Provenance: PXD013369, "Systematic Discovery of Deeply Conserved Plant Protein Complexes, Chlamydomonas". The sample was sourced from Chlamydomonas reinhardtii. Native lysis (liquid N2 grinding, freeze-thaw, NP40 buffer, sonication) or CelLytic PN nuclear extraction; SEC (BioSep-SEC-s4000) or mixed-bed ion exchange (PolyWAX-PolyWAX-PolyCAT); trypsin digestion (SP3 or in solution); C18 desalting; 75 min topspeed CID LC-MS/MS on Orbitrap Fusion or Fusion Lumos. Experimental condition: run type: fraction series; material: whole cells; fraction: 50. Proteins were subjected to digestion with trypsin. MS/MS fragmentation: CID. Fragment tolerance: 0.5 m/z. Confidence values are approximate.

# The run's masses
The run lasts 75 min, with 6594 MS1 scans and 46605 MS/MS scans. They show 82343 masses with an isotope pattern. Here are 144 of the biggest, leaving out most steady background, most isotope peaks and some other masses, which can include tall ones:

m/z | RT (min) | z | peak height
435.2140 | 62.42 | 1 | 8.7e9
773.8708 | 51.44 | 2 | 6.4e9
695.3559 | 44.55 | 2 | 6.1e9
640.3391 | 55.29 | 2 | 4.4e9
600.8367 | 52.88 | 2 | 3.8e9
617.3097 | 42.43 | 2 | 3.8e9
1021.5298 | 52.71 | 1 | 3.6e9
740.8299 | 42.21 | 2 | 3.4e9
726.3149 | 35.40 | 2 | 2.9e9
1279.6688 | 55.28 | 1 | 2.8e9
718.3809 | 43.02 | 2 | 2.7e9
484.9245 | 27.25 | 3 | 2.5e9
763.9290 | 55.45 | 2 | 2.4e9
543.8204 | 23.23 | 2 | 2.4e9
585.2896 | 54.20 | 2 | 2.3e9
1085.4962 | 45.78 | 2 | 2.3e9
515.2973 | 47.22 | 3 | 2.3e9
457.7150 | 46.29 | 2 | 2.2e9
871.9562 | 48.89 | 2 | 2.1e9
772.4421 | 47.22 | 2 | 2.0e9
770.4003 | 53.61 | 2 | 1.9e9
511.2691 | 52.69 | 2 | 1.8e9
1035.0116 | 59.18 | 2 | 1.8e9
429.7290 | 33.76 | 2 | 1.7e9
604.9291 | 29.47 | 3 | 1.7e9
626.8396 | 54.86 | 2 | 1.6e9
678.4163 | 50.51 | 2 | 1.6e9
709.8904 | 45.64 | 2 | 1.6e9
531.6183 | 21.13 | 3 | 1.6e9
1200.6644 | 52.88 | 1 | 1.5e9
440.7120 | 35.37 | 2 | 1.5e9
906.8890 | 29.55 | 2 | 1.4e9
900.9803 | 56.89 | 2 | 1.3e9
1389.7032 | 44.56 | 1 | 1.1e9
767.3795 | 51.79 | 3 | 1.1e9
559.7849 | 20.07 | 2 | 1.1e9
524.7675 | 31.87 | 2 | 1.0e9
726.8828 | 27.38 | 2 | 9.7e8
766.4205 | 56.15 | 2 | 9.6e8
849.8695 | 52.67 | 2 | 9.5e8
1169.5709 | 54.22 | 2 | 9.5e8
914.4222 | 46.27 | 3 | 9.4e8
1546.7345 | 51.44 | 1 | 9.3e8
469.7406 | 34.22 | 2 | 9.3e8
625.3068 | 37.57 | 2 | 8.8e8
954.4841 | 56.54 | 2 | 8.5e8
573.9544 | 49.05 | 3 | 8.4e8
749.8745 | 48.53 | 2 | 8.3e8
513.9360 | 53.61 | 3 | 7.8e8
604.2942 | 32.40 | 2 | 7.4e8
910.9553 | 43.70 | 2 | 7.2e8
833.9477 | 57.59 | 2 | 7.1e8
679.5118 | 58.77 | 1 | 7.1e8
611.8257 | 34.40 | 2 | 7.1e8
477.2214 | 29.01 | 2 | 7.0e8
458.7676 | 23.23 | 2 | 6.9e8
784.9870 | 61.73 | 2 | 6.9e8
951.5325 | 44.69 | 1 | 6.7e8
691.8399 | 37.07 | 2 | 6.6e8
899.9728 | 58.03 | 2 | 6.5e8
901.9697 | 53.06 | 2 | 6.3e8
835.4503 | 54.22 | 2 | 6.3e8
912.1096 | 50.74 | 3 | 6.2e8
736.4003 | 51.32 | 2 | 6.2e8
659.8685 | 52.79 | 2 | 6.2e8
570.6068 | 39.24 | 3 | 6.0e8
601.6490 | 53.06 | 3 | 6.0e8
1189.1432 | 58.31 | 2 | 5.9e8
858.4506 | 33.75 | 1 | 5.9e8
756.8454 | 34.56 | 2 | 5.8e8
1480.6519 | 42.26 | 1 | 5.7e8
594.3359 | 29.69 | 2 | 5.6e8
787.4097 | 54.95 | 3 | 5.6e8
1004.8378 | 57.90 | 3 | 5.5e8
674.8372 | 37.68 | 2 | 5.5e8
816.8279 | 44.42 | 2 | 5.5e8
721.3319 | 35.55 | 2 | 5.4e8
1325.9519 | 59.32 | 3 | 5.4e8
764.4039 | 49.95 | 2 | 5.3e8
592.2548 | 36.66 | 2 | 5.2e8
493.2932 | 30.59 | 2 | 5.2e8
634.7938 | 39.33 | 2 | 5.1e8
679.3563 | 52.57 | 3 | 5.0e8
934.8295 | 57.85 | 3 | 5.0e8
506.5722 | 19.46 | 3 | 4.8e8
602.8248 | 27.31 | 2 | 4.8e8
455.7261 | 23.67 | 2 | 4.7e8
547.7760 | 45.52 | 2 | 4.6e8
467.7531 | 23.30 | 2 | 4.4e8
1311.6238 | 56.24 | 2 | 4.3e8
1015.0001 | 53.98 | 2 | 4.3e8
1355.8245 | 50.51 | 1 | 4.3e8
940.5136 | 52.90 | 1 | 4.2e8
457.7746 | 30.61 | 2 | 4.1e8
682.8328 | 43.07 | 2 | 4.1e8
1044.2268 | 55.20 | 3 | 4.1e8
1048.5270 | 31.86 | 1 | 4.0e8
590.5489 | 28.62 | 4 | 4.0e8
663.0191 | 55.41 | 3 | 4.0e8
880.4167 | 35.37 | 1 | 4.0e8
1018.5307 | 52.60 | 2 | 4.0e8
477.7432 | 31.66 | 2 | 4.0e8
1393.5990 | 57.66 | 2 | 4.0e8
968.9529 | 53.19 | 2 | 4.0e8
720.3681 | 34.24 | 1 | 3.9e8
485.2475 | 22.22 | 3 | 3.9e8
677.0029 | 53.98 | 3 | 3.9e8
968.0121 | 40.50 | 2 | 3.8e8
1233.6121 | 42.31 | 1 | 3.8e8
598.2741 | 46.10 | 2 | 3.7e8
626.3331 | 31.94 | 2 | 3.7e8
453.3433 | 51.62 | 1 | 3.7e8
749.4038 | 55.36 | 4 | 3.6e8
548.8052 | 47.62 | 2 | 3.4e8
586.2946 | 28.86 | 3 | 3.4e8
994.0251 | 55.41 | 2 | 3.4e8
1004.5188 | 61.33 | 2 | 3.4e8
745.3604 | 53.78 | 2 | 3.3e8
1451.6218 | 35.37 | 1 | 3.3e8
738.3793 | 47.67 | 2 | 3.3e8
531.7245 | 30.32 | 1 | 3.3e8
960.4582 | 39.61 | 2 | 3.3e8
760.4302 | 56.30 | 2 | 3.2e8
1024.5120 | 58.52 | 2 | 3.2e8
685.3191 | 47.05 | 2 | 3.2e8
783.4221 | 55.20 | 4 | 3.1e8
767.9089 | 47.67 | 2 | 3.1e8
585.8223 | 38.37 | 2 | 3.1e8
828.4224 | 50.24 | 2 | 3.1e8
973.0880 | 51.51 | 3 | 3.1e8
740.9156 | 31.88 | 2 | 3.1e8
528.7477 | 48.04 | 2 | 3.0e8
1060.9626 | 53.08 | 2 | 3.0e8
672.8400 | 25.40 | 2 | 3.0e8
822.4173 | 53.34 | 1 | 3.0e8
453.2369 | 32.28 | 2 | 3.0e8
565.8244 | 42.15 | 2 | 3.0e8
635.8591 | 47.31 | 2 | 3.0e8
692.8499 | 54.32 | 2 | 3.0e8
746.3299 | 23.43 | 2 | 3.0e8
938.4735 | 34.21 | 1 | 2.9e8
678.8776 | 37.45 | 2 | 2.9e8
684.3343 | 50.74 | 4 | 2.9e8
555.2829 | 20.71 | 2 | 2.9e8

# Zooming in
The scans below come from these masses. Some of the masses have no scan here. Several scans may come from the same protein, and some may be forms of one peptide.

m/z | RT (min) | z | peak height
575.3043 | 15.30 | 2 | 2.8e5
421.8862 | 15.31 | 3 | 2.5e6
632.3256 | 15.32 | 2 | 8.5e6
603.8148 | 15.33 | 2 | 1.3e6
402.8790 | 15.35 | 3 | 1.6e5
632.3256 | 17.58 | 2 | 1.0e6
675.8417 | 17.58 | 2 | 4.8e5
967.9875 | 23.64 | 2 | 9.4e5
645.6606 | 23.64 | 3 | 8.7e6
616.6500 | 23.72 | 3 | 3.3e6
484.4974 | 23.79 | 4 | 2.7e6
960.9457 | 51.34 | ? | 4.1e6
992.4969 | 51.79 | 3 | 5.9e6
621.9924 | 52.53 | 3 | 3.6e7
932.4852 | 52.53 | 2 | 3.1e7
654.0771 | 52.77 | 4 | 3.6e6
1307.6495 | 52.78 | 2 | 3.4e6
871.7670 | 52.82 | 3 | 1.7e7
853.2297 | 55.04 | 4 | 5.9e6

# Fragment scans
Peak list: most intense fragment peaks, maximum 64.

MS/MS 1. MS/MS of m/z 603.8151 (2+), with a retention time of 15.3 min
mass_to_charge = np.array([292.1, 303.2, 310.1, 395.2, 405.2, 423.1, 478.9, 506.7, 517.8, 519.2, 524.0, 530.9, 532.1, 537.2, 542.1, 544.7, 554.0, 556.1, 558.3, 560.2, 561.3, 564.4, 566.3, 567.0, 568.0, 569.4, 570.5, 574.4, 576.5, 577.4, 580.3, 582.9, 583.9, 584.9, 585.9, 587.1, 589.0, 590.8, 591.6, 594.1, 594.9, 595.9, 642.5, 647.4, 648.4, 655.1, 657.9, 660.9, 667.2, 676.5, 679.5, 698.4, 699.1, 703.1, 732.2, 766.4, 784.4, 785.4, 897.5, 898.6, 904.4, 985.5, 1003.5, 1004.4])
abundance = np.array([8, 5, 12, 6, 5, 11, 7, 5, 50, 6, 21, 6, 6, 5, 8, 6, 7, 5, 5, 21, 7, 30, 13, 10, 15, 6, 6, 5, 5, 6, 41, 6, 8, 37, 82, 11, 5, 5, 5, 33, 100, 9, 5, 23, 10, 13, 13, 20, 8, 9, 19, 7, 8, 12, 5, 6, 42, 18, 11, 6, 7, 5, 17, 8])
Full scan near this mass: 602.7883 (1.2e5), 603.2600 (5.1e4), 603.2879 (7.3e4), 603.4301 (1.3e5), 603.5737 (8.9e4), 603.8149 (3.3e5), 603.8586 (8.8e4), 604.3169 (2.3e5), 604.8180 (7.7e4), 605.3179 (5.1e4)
Peak labels:
303.2,y3
647.4,y7
784.4,y8
897.5,y9
517.8,y10^2
310.1,b3
423.1,b4
560.2,b5
904.4,b9
1003.5,b10
766.4,y8-18
292.1,b3-18
405.2,b4-18
985.5,b10-18
395.2,a4
532.1,a5
594.9,p-18^2
561.3,b5 13C
648.4,y7 13C
785.4,y8 13C
898.6,y9 13C
1004.4,b10 13C
Peptide matches:
1) GDHLHSGTVVGK, probability 99%

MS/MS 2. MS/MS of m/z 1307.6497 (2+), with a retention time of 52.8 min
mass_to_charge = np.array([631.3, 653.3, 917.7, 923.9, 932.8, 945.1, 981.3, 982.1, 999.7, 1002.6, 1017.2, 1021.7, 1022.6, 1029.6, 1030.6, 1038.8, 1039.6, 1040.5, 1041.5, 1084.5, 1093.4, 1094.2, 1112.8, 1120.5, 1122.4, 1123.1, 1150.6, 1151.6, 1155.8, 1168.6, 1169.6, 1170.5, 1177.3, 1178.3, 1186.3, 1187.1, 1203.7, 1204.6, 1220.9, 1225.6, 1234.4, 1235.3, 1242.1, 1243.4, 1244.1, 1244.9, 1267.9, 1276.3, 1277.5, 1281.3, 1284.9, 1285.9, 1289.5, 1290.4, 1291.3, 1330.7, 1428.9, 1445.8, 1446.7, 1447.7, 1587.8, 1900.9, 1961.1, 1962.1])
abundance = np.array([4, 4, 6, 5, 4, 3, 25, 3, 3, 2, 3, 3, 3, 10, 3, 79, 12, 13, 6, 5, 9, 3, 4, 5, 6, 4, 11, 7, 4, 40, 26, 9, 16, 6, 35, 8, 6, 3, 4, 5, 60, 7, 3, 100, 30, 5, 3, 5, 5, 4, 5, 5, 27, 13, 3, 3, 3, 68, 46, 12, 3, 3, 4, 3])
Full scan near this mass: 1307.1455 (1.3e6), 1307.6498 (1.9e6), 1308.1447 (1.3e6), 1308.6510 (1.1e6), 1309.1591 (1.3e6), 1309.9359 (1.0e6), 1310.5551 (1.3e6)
Peak labels:
653.3,y5
1168.6,y9
1093.4,y18^2
1186.3,y20^2
1084.5,b10
1330.7,b12
1445.8,b13
1961.1,b17
981.3,b17^2
1038.8,b18^2
1234.4,b21^2
1150.6,y9-18
1177.3,y20-18^2
1029.6,b18-18^2
999.7,a9
1203.7,a11
1169.6,y9 13C
1446.7,b13 13C
1962.1,b17 13C
Peptide matches:
1) LEGEREVTLGFVDLMRDDYVEK at M+1, probability 99%

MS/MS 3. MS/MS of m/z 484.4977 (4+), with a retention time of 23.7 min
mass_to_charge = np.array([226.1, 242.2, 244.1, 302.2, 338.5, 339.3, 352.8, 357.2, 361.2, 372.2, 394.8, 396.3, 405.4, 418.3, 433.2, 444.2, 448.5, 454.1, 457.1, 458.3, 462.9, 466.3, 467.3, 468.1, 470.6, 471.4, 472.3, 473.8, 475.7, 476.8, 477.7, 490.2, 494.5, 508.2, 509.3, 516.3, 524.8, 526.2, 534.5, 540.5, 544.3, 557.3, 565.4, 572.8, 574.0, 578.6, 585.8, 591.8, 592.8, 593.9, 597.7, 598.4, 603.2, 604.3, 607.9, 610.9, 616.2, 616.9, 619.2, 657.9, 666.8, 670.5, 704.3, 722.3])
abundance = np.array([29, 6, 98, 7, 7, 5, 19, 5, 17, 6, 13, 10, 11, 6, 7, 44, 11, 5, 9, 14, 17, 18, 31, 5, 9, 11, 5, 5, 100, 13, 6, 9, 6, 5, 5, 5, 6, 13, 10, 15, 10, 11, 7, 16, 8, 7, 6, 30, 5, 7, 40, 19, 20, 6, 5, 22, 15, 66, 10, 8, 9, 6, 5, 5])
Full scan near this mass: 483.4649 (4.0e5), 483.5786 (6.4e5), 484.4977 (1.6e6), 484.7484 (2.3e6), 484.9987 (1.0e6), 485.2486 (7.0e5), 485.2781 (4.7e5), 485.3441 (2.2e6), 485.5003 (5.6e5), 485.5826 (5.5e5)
Peak labels:
361.2,y3
490.2,y4
394.8,y7^2
444.2,y8^2
544.3,y10^2
572.8,y11^2
457.1,y13^3
540.5,y15^3
597.7,y17^3
454.1,b5
704.3,b7
352.8,b7^2
475.7,b10^2
524.8,b11^2
666.8,b14^2
466.3,b10-18^2
657.9,b14-18^2
603.2,y5 or b13^2
Peptide matches:
1) SGGDHLHSGTVVGKLEGER, probability 99%

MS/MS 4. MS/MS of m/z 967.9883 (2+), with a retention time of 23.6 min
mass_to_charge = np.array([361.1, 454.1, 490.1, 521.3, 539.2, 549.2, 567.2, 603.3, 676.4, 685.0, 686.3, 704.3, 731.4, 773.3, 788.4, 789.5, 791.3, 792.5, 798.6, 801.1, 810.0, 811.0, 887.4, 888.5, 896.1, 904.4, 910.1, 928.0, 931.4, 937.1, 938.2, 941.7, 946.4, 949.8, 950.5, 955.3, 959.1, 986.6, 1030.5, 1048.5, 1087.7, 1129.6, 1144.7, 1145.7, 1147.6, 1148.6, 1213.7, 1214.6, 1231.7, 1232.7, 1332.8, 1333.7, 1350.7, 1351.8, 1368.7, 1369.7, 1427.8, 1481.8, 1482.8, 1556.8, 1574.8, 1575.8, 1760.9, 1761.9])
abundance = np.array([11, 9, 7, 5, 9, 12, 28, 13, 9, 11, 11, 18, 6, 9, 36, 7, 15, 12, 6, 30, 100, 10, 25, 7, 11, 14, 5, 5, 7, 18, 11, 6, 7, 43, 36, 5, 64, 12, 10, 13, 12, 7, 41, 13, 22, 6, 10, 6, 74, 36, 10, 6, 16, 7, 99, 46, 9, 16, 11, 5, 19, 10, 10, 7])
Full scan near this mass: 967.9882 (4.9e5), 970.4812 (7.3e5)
The same neutral mass as scan 3, in a different charge state and at about the same time. Shared peaks include scan 3's b5, b7, y3 and y4.
Peak labels:
361.1,y3
490.1,y4
603.3,y5
731.4,y6
788.4,y7
887.4,y8
986.6,y9
1087.7,y10
1144.7,y11
1231.7,y12
1368.7,y13
685.0,y13^2
1481.8,y14
810.0,y15^2
896.1,y17^2
454.1,b5
567.2,b6
704.3,b7
791.3,b8
1048.5,b11
1147.6,b12
1332.8,b14
1574.8,b16
1760.9,b18
1213.7,y12-18
1350.7,y13-18
801.1,y15-18^2
549.2,b6-18
686.3,b7-18
773.3,b8-18
931.4,b10-18
1030.5,b11-18
1129.6,b12-18
1427.8,b15-18
1556.8,b16-18
539.2,a6
959.1,p-18^2
789.5,y7 13C
888.5,y8 13C
1145.7,y11 13C
1148.6,b12 13C
1232.7,y12 13C
1333.7,b14 13C
1351.8,y13-18 13C
1369.7,y13 13C
1482.8,y14 13C
1575.8,b16 13C
1761.9,b18 13C
Peptide matches:
1) SGGDHLHSGTVVGKLEGER, probability 99%

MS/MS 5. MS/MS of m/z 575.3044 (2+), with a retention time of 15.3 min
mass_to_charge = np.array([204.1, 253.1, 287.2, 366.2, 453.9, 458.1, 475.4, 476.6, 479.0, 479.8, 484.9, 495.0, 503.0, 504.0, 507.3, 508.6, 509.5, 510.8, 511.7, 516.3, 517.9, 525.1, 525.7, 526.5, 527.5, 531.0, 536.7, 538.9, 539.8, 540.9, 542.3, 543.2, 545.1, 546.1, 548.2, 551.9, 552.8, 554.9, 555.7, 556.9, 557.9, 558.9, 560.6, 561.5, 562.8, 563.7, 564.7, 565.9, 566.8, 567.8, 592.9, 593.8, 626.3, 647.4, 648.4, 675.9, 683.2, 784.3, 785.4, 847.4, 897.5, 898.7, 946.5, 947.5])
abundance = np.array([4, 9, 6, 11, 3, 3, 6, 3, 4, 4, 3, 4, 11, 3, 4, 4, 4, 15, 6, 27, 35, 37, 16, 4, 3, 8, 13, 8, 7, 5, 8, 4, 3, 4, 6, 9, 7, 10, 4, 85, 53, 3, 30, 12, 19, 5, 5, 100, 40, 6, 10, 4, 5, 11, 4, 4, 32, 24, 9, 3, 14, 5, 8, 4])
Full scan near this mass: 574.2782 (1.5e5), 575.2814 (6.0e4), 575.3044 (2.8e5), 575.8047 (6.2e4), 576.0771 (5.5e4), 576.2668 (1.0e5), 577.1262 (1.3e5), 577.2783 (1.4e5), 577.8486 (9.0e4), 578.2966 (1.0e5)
Compared with scan 1, this peptide measures about 57.02 Da lighter. The two peak together, so the shorter may have broken off the longer in the ion source. The peaks in common include that scan's y8, y9 and y10^2. Moved by the same mass: scan 1's b3 to 253.1 (b2 here), b4 to 366.2 (b3 here), b5 to 503.0 (b4 here), b9 to 847.4 (b8 here), b10 to 946.5 (b9 here).
Peak labels:
204.1,y2
560.6,y6
784.3,y8
897.5,y9
517.9,y10^2
253.1,b2
366.2,b3
503.0,b4
847.4,b8
946.5,b9
542.3,y6-18
647.4,y7 or b6
565.9,p-18^2
504.0,b4 13C
561.5,y6 13C
785.4,y8 13C
898.7,y9 13C
947.5,b9 13C
Peptide matches:
1) DHLHSGTVVGK, probability 99%

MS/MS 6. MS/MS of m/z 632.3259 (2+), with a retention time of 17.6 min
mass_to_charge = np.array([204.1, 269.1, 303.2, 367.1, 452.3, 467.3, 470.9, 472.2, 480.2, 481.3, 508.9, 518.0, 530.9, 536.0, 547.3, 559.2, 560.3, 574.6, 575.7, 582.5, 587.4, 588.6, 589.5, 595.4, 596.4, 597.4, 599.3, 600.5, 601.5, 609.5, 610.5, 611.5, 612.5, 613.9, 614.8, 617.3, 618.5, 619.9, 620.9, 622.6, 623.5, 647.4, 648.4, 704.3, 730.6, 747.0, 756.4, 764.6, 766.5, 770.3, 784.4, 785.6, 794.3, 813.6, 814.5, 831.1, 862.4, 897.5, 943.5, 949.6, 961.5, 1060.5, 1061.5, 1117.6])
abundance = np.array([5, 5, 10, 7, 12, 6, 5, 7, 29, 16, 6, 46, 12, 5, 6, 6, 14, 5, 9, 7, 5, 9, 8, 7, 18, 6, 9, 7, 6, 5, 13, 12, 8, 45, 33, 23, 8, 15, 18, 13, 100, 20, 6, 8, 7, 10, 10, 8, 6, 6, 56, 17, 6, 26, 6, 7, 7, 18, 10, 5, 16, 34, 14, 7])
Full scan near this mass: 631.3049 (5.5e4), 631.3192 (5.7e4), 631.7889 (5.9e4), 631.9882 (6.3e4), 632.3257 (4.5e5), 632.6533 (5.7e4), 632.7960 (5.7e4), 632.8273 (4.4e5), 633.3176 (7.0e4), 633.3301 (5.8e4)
Compared with scan 1, this peptide measures about 57.02 Da heavier. The peaks in common include that scan's y3, y7, y8, y9 and y10^2. Shifted by that mass: that scan's b3 to 367.1 (b4 here), b4 to 480.2 (b5 here), b5 to 617.3 (b6 here), b9 to 961.5 (b10 here), b10 to 1060.5 (b11 here).
Peak labels:
204.1,y2
303.2,y3
560.3,y6
647.4,y7
784.4,y8
897.5,y9
518.0,y10^2
367.1,b4
480.2,b5
617.3,b6
704.3,b7
862.4,b9
961.5,b10
1060.5,b11
530.9,b11^2
1117.6,b12
766.5,y8-18
599.3,b6-18
943.5,b10-18
452.3,a5
623.5,p-18^2
618.5,b6 13C
648.4,y7 13C
785.6,y8 13C
1061.5,b11 13C
Peptide matches:
1) GGDHLHSGTVVGK, probability 99%

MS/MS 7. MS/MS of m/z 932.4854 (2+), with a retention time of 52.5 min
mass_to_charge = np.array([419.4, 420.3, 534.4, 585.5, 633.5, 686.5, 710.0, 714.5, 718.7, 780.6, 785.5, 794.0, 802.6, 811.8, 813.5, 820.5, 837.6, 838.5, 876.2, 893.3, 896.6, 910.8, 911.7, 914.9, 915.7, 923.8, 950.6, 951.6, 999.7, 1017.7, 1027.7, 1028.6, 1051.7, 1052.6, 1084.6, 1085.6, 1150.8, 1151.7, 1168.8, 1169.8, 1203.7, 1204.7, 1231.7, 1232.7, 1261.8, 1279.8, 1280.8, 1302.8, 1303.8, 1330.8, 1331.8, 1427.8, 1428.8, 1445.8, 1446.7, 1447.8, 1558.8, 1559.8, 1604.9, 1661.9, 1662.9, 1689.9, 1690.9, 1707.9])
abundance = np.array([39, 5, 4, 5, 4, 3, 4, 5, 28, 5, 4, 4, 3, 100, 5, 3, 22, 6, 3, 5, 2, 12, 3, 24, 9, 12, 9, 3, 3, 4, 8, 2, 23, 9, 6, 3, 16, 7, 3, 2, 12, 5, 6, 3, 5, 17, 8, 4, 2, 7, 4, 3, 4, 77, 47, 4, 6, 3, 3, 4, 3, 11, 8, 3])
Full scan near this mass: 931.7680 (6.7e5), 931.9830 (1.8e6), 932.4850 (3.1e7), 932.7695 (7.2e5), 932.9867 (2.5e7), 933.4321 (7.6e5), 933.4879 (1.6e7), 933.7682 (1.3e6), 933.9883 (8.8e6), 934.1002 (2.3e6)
Peak labels:
419.4,y3
534.4,y4
633.5,y5
780.6,y6
837.6,y7
950.6,y8
1051.7,y9
1150.8,y10
1279.8,y11
718.7,y12^2
811.8,y14^2
876.2,y15^2
585.5,b5
714.5,b6
813.5,b7
1027.7,b9
1084.6,b10
1231.7,b11
1330.8,b12
1445.8,b13
1558.8,b14
1689.9,b15
820.5,y7-17
1261.8,y11-18
1604.9,y14-17
896.6,b8-18
1427.8,b13-18
1428.8,b13-17
686.5,a6
785.5,a7
999.7,a9
1203.7,a11
1302.8,a12
923.8,p-18^2
420.3,y3 13C
838.5,y7 13C
951.6,y8 13C
1028.6,b9 13C
1052.6,y9 13C
1085.6,b10 13C
1151.7,y10 13C
1232.7,b11 13C
1280.8,y11 13C
1331.8,b12 13C
1446.7,b13 13C
1559.8,b14 13C
1690.9,b15 13C
Peptide matches:
1) LEGEREVTLGFVDLMR, probability 99%

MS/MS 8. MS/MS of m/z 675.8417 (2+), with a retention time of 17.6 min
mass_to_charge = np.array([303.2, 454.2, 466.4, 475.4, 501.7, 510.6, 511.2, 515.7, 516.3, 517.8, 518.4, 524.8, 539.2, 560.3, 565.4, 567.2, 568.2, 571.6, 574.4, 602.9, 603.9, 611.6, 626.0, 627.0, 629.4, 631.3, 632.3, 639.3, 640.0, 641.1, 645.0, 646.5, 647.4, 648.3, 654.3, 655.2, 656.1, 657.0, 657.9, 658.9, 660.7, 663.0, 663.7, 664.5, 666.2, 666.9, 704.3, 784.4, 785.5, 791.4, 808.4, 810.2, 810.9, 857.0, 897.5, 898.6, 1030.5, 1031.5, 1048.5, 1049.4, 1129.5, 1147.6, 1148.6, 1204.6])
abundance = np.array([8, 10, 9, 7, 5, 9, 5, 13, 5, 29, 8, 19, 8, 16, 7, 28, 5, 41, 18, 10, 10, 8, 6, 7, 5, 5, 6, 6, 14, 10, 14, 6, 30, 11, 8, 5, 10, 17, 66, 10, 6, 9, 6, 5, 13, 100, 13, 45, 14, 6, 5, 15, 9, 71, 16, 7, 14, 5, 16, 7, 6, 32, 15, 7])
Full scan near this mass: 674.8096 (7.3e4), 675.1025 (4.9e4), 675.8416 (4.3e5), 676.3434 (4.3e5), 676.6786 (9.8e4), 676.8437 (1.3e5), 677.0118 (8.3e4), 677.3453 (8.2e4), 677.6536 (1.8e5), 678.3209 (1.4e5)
Relative to scan 6, this peptide measures about 87.03 Da heavier. The two peak together, so the shorter may have broken off the longer in the ion source. Recurring here: scan 6's y3, y6, y7, y8, y9 and y10^2. Moved by the same mass: that scan's b4 to 454.2 (b5 here), b5 to 567.2 (b6 here), b6 to 704.3 (b7 here), b7 to 791.4 (b8 here), b10 to 1048.5 (b11 here).
Peak labels:
303.2,y3
560.3,y6
647.4,y7
784.4,y8
897.5,y9
517.8,y10^2
603.9,y12^2
632.3,y13^2
454.2,b5
567.2,b6
704.3,b7
791.4,b8
1048.5,b11
524.8,b11^2
1147.6,b12
574.4,b12^2
1204.6,b13
602.9,b13^2
629.4,y7-18
1030.5,b11-18
1129.5,b12-18
539.2,a6
666.9,p-18^2
568.2,b6 13C
648.3,y7 13C
785.5,y8 13C
898.6,y9 13C
1049.4,b11 13C
1148.6,b12 13C
Peptide matches:
1) SGGDHLHSGTVVGK, probability 99%

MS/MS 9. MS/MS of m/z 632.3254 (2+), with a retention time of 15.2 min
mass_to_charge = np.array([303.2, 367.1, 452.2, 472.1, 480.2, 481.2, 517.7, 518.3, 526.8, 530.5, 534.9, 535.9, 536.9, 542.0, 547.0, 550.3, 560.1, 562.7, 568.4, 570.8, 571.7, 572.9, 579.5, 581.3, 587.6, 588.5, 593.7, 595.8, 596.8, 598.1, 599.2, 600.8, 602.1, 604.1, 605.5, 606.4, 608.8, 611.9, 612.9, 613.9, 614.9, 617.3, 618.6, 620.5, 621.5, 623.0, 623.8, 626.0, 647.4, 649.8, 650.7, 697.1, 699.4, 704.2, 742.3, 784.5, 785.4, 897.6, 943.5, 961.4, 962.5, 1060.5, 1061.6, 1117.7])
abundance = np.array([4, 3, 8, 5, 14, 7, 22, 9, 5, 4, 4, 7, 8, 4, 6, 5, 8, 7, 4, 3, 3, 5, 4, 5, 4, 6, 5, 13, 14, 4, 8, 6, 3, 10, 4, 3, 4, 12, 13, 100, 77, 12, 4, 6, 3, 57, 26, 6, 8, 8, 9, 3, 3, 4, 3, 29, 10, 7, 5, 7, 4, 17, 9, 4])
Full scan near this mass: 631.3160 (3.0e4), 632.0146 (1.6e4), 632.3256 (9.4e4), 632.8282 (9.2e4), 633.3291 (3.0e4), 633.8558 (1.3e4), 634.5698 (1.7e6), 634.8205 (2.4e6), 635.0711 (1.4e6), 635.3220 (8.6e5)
The same precursor as scan 6, but 2 min earlier. Recurring here: scan 6's b10, b11, b12, y3, y7, y8, y9 and y10^2.
Peak labels:
303.2,y3
647.4,y7
784.5,y8
897.6,y9
517.7,y10^2
604.1,y12^2
367.1,b4
480.2,b5
617.3,b6
961.4,b10
1060.5,b11
1117.7,b12
599.2,b6-18
943.5,b10-18
452.2,a5
623.0,p-18^2
785.4,y8 13C
962.5,b10 13C
1061.6,b11 13C
Peptide matches:
1) GGDHLHSGTVVGK, probability 99%

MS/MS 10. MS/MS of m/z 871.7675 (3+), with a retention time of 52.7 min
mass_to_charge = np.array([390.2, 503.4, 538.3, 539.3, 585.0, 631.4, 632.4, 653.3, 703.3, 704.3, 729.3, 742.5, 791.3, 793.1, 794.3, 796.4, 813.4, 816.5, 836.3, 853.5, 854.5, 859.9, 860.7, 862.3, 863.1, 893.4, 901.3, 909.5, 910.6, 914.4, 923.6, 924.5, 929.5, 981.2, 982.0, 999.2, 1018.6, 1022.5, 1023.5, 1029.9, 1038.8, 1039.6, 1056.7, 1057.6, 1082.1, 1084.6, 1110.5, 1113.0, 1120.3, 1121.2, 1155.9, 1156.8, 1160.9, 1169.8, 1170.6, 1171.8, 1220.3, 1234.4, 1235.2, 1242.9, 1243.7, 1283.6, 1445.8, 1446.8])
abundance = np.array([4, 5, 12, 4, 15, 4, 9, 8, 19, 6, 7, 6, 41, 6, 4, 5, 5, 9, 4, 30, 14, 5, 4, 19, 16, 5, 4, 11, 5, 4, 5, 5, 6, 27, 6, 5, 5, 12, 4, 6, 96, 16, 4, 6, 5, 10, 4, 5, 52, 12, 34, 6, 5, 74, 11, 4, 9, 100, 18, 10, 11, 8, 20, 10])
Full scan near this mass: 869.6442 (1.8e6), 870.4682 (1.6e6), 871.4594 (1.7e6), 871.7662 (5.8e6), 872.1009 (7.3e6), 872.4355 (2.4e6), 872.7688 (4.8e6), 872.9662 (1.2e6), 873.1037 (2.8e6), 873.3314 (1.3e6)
Against scan 7, this peptide measures about 749.32 Da heavier. The peaks in common include scan 7's b7, b10 and b13. Moved by the same mass: scan 7's y4 to 1283.6 (y10 here).
Peak labels:
538.3,y4
653.3,y5
924.5,y7
585.0,y9^2
1283.6,y10
901.3,y15^2
791.3,y20^3
813.4,b7
914.4,b8
1084.6,b10
1445.8,b13
923.6,b16^2
981.2,b17^2
1038.8,b18^2
1120.3,b19^2
1169.8,b20^2
1234.4,b21^2
796.4,b7-17
539.3,y4 13C
1446.8,b13 13C
Peptide matches:
1) LEGEREVTLGFVDLMRDDYVEK, probability 99%

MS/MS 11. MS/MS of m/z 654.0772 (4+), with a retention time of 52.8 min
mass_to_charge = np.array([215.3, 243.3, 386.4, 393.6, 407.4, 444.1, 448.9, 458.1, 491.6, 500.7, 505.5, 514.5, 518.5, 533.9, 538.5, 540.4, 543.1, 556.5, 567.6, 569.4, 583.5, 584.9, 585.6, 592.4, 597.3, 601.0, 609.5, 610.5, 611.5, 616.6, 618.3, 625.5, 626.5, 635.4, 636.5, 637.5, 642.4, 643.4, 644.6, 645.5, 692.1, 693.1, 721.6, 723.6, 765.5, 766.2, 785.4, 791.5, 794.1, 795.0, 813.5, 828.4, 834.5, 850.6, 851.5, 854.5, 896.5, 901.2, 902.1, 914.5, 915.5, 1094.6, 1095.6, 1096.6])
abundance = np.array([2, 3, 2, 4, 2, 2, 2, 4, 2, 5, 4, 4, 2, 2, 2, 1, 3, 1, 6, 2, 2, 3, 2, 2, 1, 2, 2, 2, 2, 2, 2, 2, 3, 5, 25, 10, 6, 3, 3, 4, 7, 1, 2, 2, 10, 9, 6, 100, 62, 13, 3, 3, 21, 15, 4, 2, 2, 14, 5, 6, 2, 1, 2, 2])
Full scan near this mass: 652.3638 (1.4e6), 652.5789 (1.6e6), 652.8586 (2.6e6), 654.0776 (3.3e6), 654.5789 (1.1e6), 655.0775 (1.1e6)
Same neutral mass as scan 10, at another charge and at about the same time. The peaks in common include that scan's b7, b8, y9^2, y15^2 and y20^3.
Peak labels:
584.9,y9^2
642.4,y10^2
692.1,y11^2
765.5,y12^2
794.1,y13^2
850.6,y14^2
901.2,y15^2
791.5,y20^3
834.5,y21^3
813.5,b7
914.5,b8
616.6,b11^2
635.4,y5-18
636.5,y5-17
766.2,y19-18^3
896.5,b8-18
637.5,y5-17 13C
915.5,b8 13C
Peptide matches:
1) LEGEREVTLGFVDLMRDDYVEK, probability 99%

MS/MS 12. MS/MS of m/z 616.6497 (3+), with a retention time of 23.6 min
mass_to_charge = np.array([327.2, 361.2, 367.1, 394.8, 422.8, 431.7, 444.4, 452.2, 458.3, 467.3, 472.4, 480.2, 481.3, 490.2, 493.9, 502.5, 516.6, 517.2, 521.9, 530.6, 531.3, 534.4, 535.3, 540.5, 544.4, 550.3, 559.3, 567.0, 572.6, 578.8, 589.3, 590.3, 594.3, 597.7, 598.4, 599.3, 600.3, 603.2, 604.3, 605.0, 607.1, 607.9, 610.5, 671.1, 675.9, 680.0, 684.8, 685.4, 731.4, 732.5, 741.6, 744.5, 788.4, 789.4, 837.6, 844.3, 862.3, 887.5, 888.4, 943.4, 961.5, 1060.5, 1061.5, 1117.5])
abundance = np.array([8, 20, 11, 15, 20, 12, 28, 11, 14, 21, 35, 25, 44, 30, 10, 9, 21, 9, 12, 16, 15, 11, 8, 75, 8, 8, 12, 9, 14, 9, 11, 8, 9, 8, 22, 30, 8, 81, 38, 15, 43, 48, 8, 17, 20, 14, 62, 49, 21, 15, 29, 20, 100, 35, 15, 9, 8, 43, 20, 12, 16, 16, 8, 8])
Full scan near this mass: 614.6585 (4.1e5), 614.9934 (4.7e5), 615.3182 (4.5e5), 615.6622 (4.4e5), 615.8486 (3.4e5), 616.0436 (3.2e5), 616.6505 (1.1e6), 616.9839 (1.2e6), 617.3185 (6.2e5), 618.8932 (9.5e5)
Against scan 3, the neutral mass is about 87.03 Da lighter. The peaks in common include that scan's y3, y4, y7^2, y8^2, y10^2, y15^3 and y17^3. Shifted by that mass, divided by the ion's charge: scan 3's b5 to 367.1 (b4 here), b10^2 to 431.7 (b9^2 here), b11^2 to 481.3 (b10^2 here).
Peak labels:
361.2,y3
490.2,y4
603.2,y5
731.4,y6
788.4,y7
394.8,y7^2
887.5,y8
444.4,y8^2
493.9,y9^2
544.4,y10^2
684.8,y13^2
741.6,y14^2
540.5,y15^3
597.7,y17^3
367.1,b4
480.2,b5
862.3,b9
431.7,b9^2
961.5,b10
481.3,b10^2
1060.5,b11
1117.5,b12
559.3,b12^2
680.0,b14^2
744.5,b15^2
837.6,b17^2
675.9,y13-18^2
599.3,b6-18
844.3,b9-18
422.8,b9-18^2
943.4,b10-18
472.4,b10-18^2
521.9,b11-18^2
550.3,b12-18^2
671.1,b14-18^2
452.2,a5
589.3,a6
610.5,p-18^3
600.3,b6-18 13C
604.3,y5 13C
789.4,y7 13C
888.4,y8 13C
1061.5,b11 13C
Peptide matches:
1) GGDHLHSGTVVGKLEGER, probability 99%

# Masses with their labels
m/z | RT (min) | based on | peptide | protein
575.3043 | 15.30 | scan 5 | DHLHSGTVVGK | rbcL
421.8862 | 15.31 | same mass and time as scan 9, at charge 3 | GGDHLHSGTVVGK | rbcL
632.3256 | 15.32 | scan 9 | GGDHLHSGTVVGK | rbcL
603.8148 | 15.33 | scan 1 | GDHLHSGTVVGK | rbcL
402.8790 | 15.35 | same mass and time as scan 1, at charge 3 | GDHLHSGTVVGK | rbcL
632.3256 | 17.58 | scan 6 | GGDHLHSGTVVGK | rbcL
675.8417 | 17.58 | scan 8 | SGGDHLHSGTVVGK | rbcL
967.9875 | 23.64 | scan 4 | SGGDHLHSGTVVGKLEGER | rbcL
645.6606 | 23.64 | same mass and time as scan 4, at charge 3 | SGGDHLHSGTVVGKLEGER | rbcL
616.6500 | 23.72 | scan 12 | GGDHLHSGTVVGKLEGER | rbcL
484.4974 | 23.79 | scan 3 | SGGDHLHSGTVVGKLEGER | rbcL
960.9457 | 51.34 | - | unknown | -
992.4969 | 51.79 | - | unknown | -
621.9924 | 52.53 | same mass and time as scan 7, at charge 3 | LEGEREVTLGFVDLMR | rbcL
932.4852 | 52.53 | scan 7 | LEGEREVTLGFVDLMR | rbcL
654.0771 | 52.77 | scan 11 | LEGEREVTLGFVDLMRDDYVEK | rbcL
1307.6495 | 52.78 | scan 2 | LEGEREVTLGFVDLMRDDYVEK at M+1 | rbcL
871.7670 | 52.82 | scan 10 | LEGEREVTLGFVDLMRDDYVEK | rbcL
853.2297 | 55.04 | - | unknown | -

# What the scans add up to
- Scans 1, 2, 3, 4, 5, 6, 7, 8, 9, 10, 11 and 12: 8 peptides of Ribulose bisphosphate carboxylase large chain (rbcL, P00877). These scans cover residues 321-356 of its 475 residues.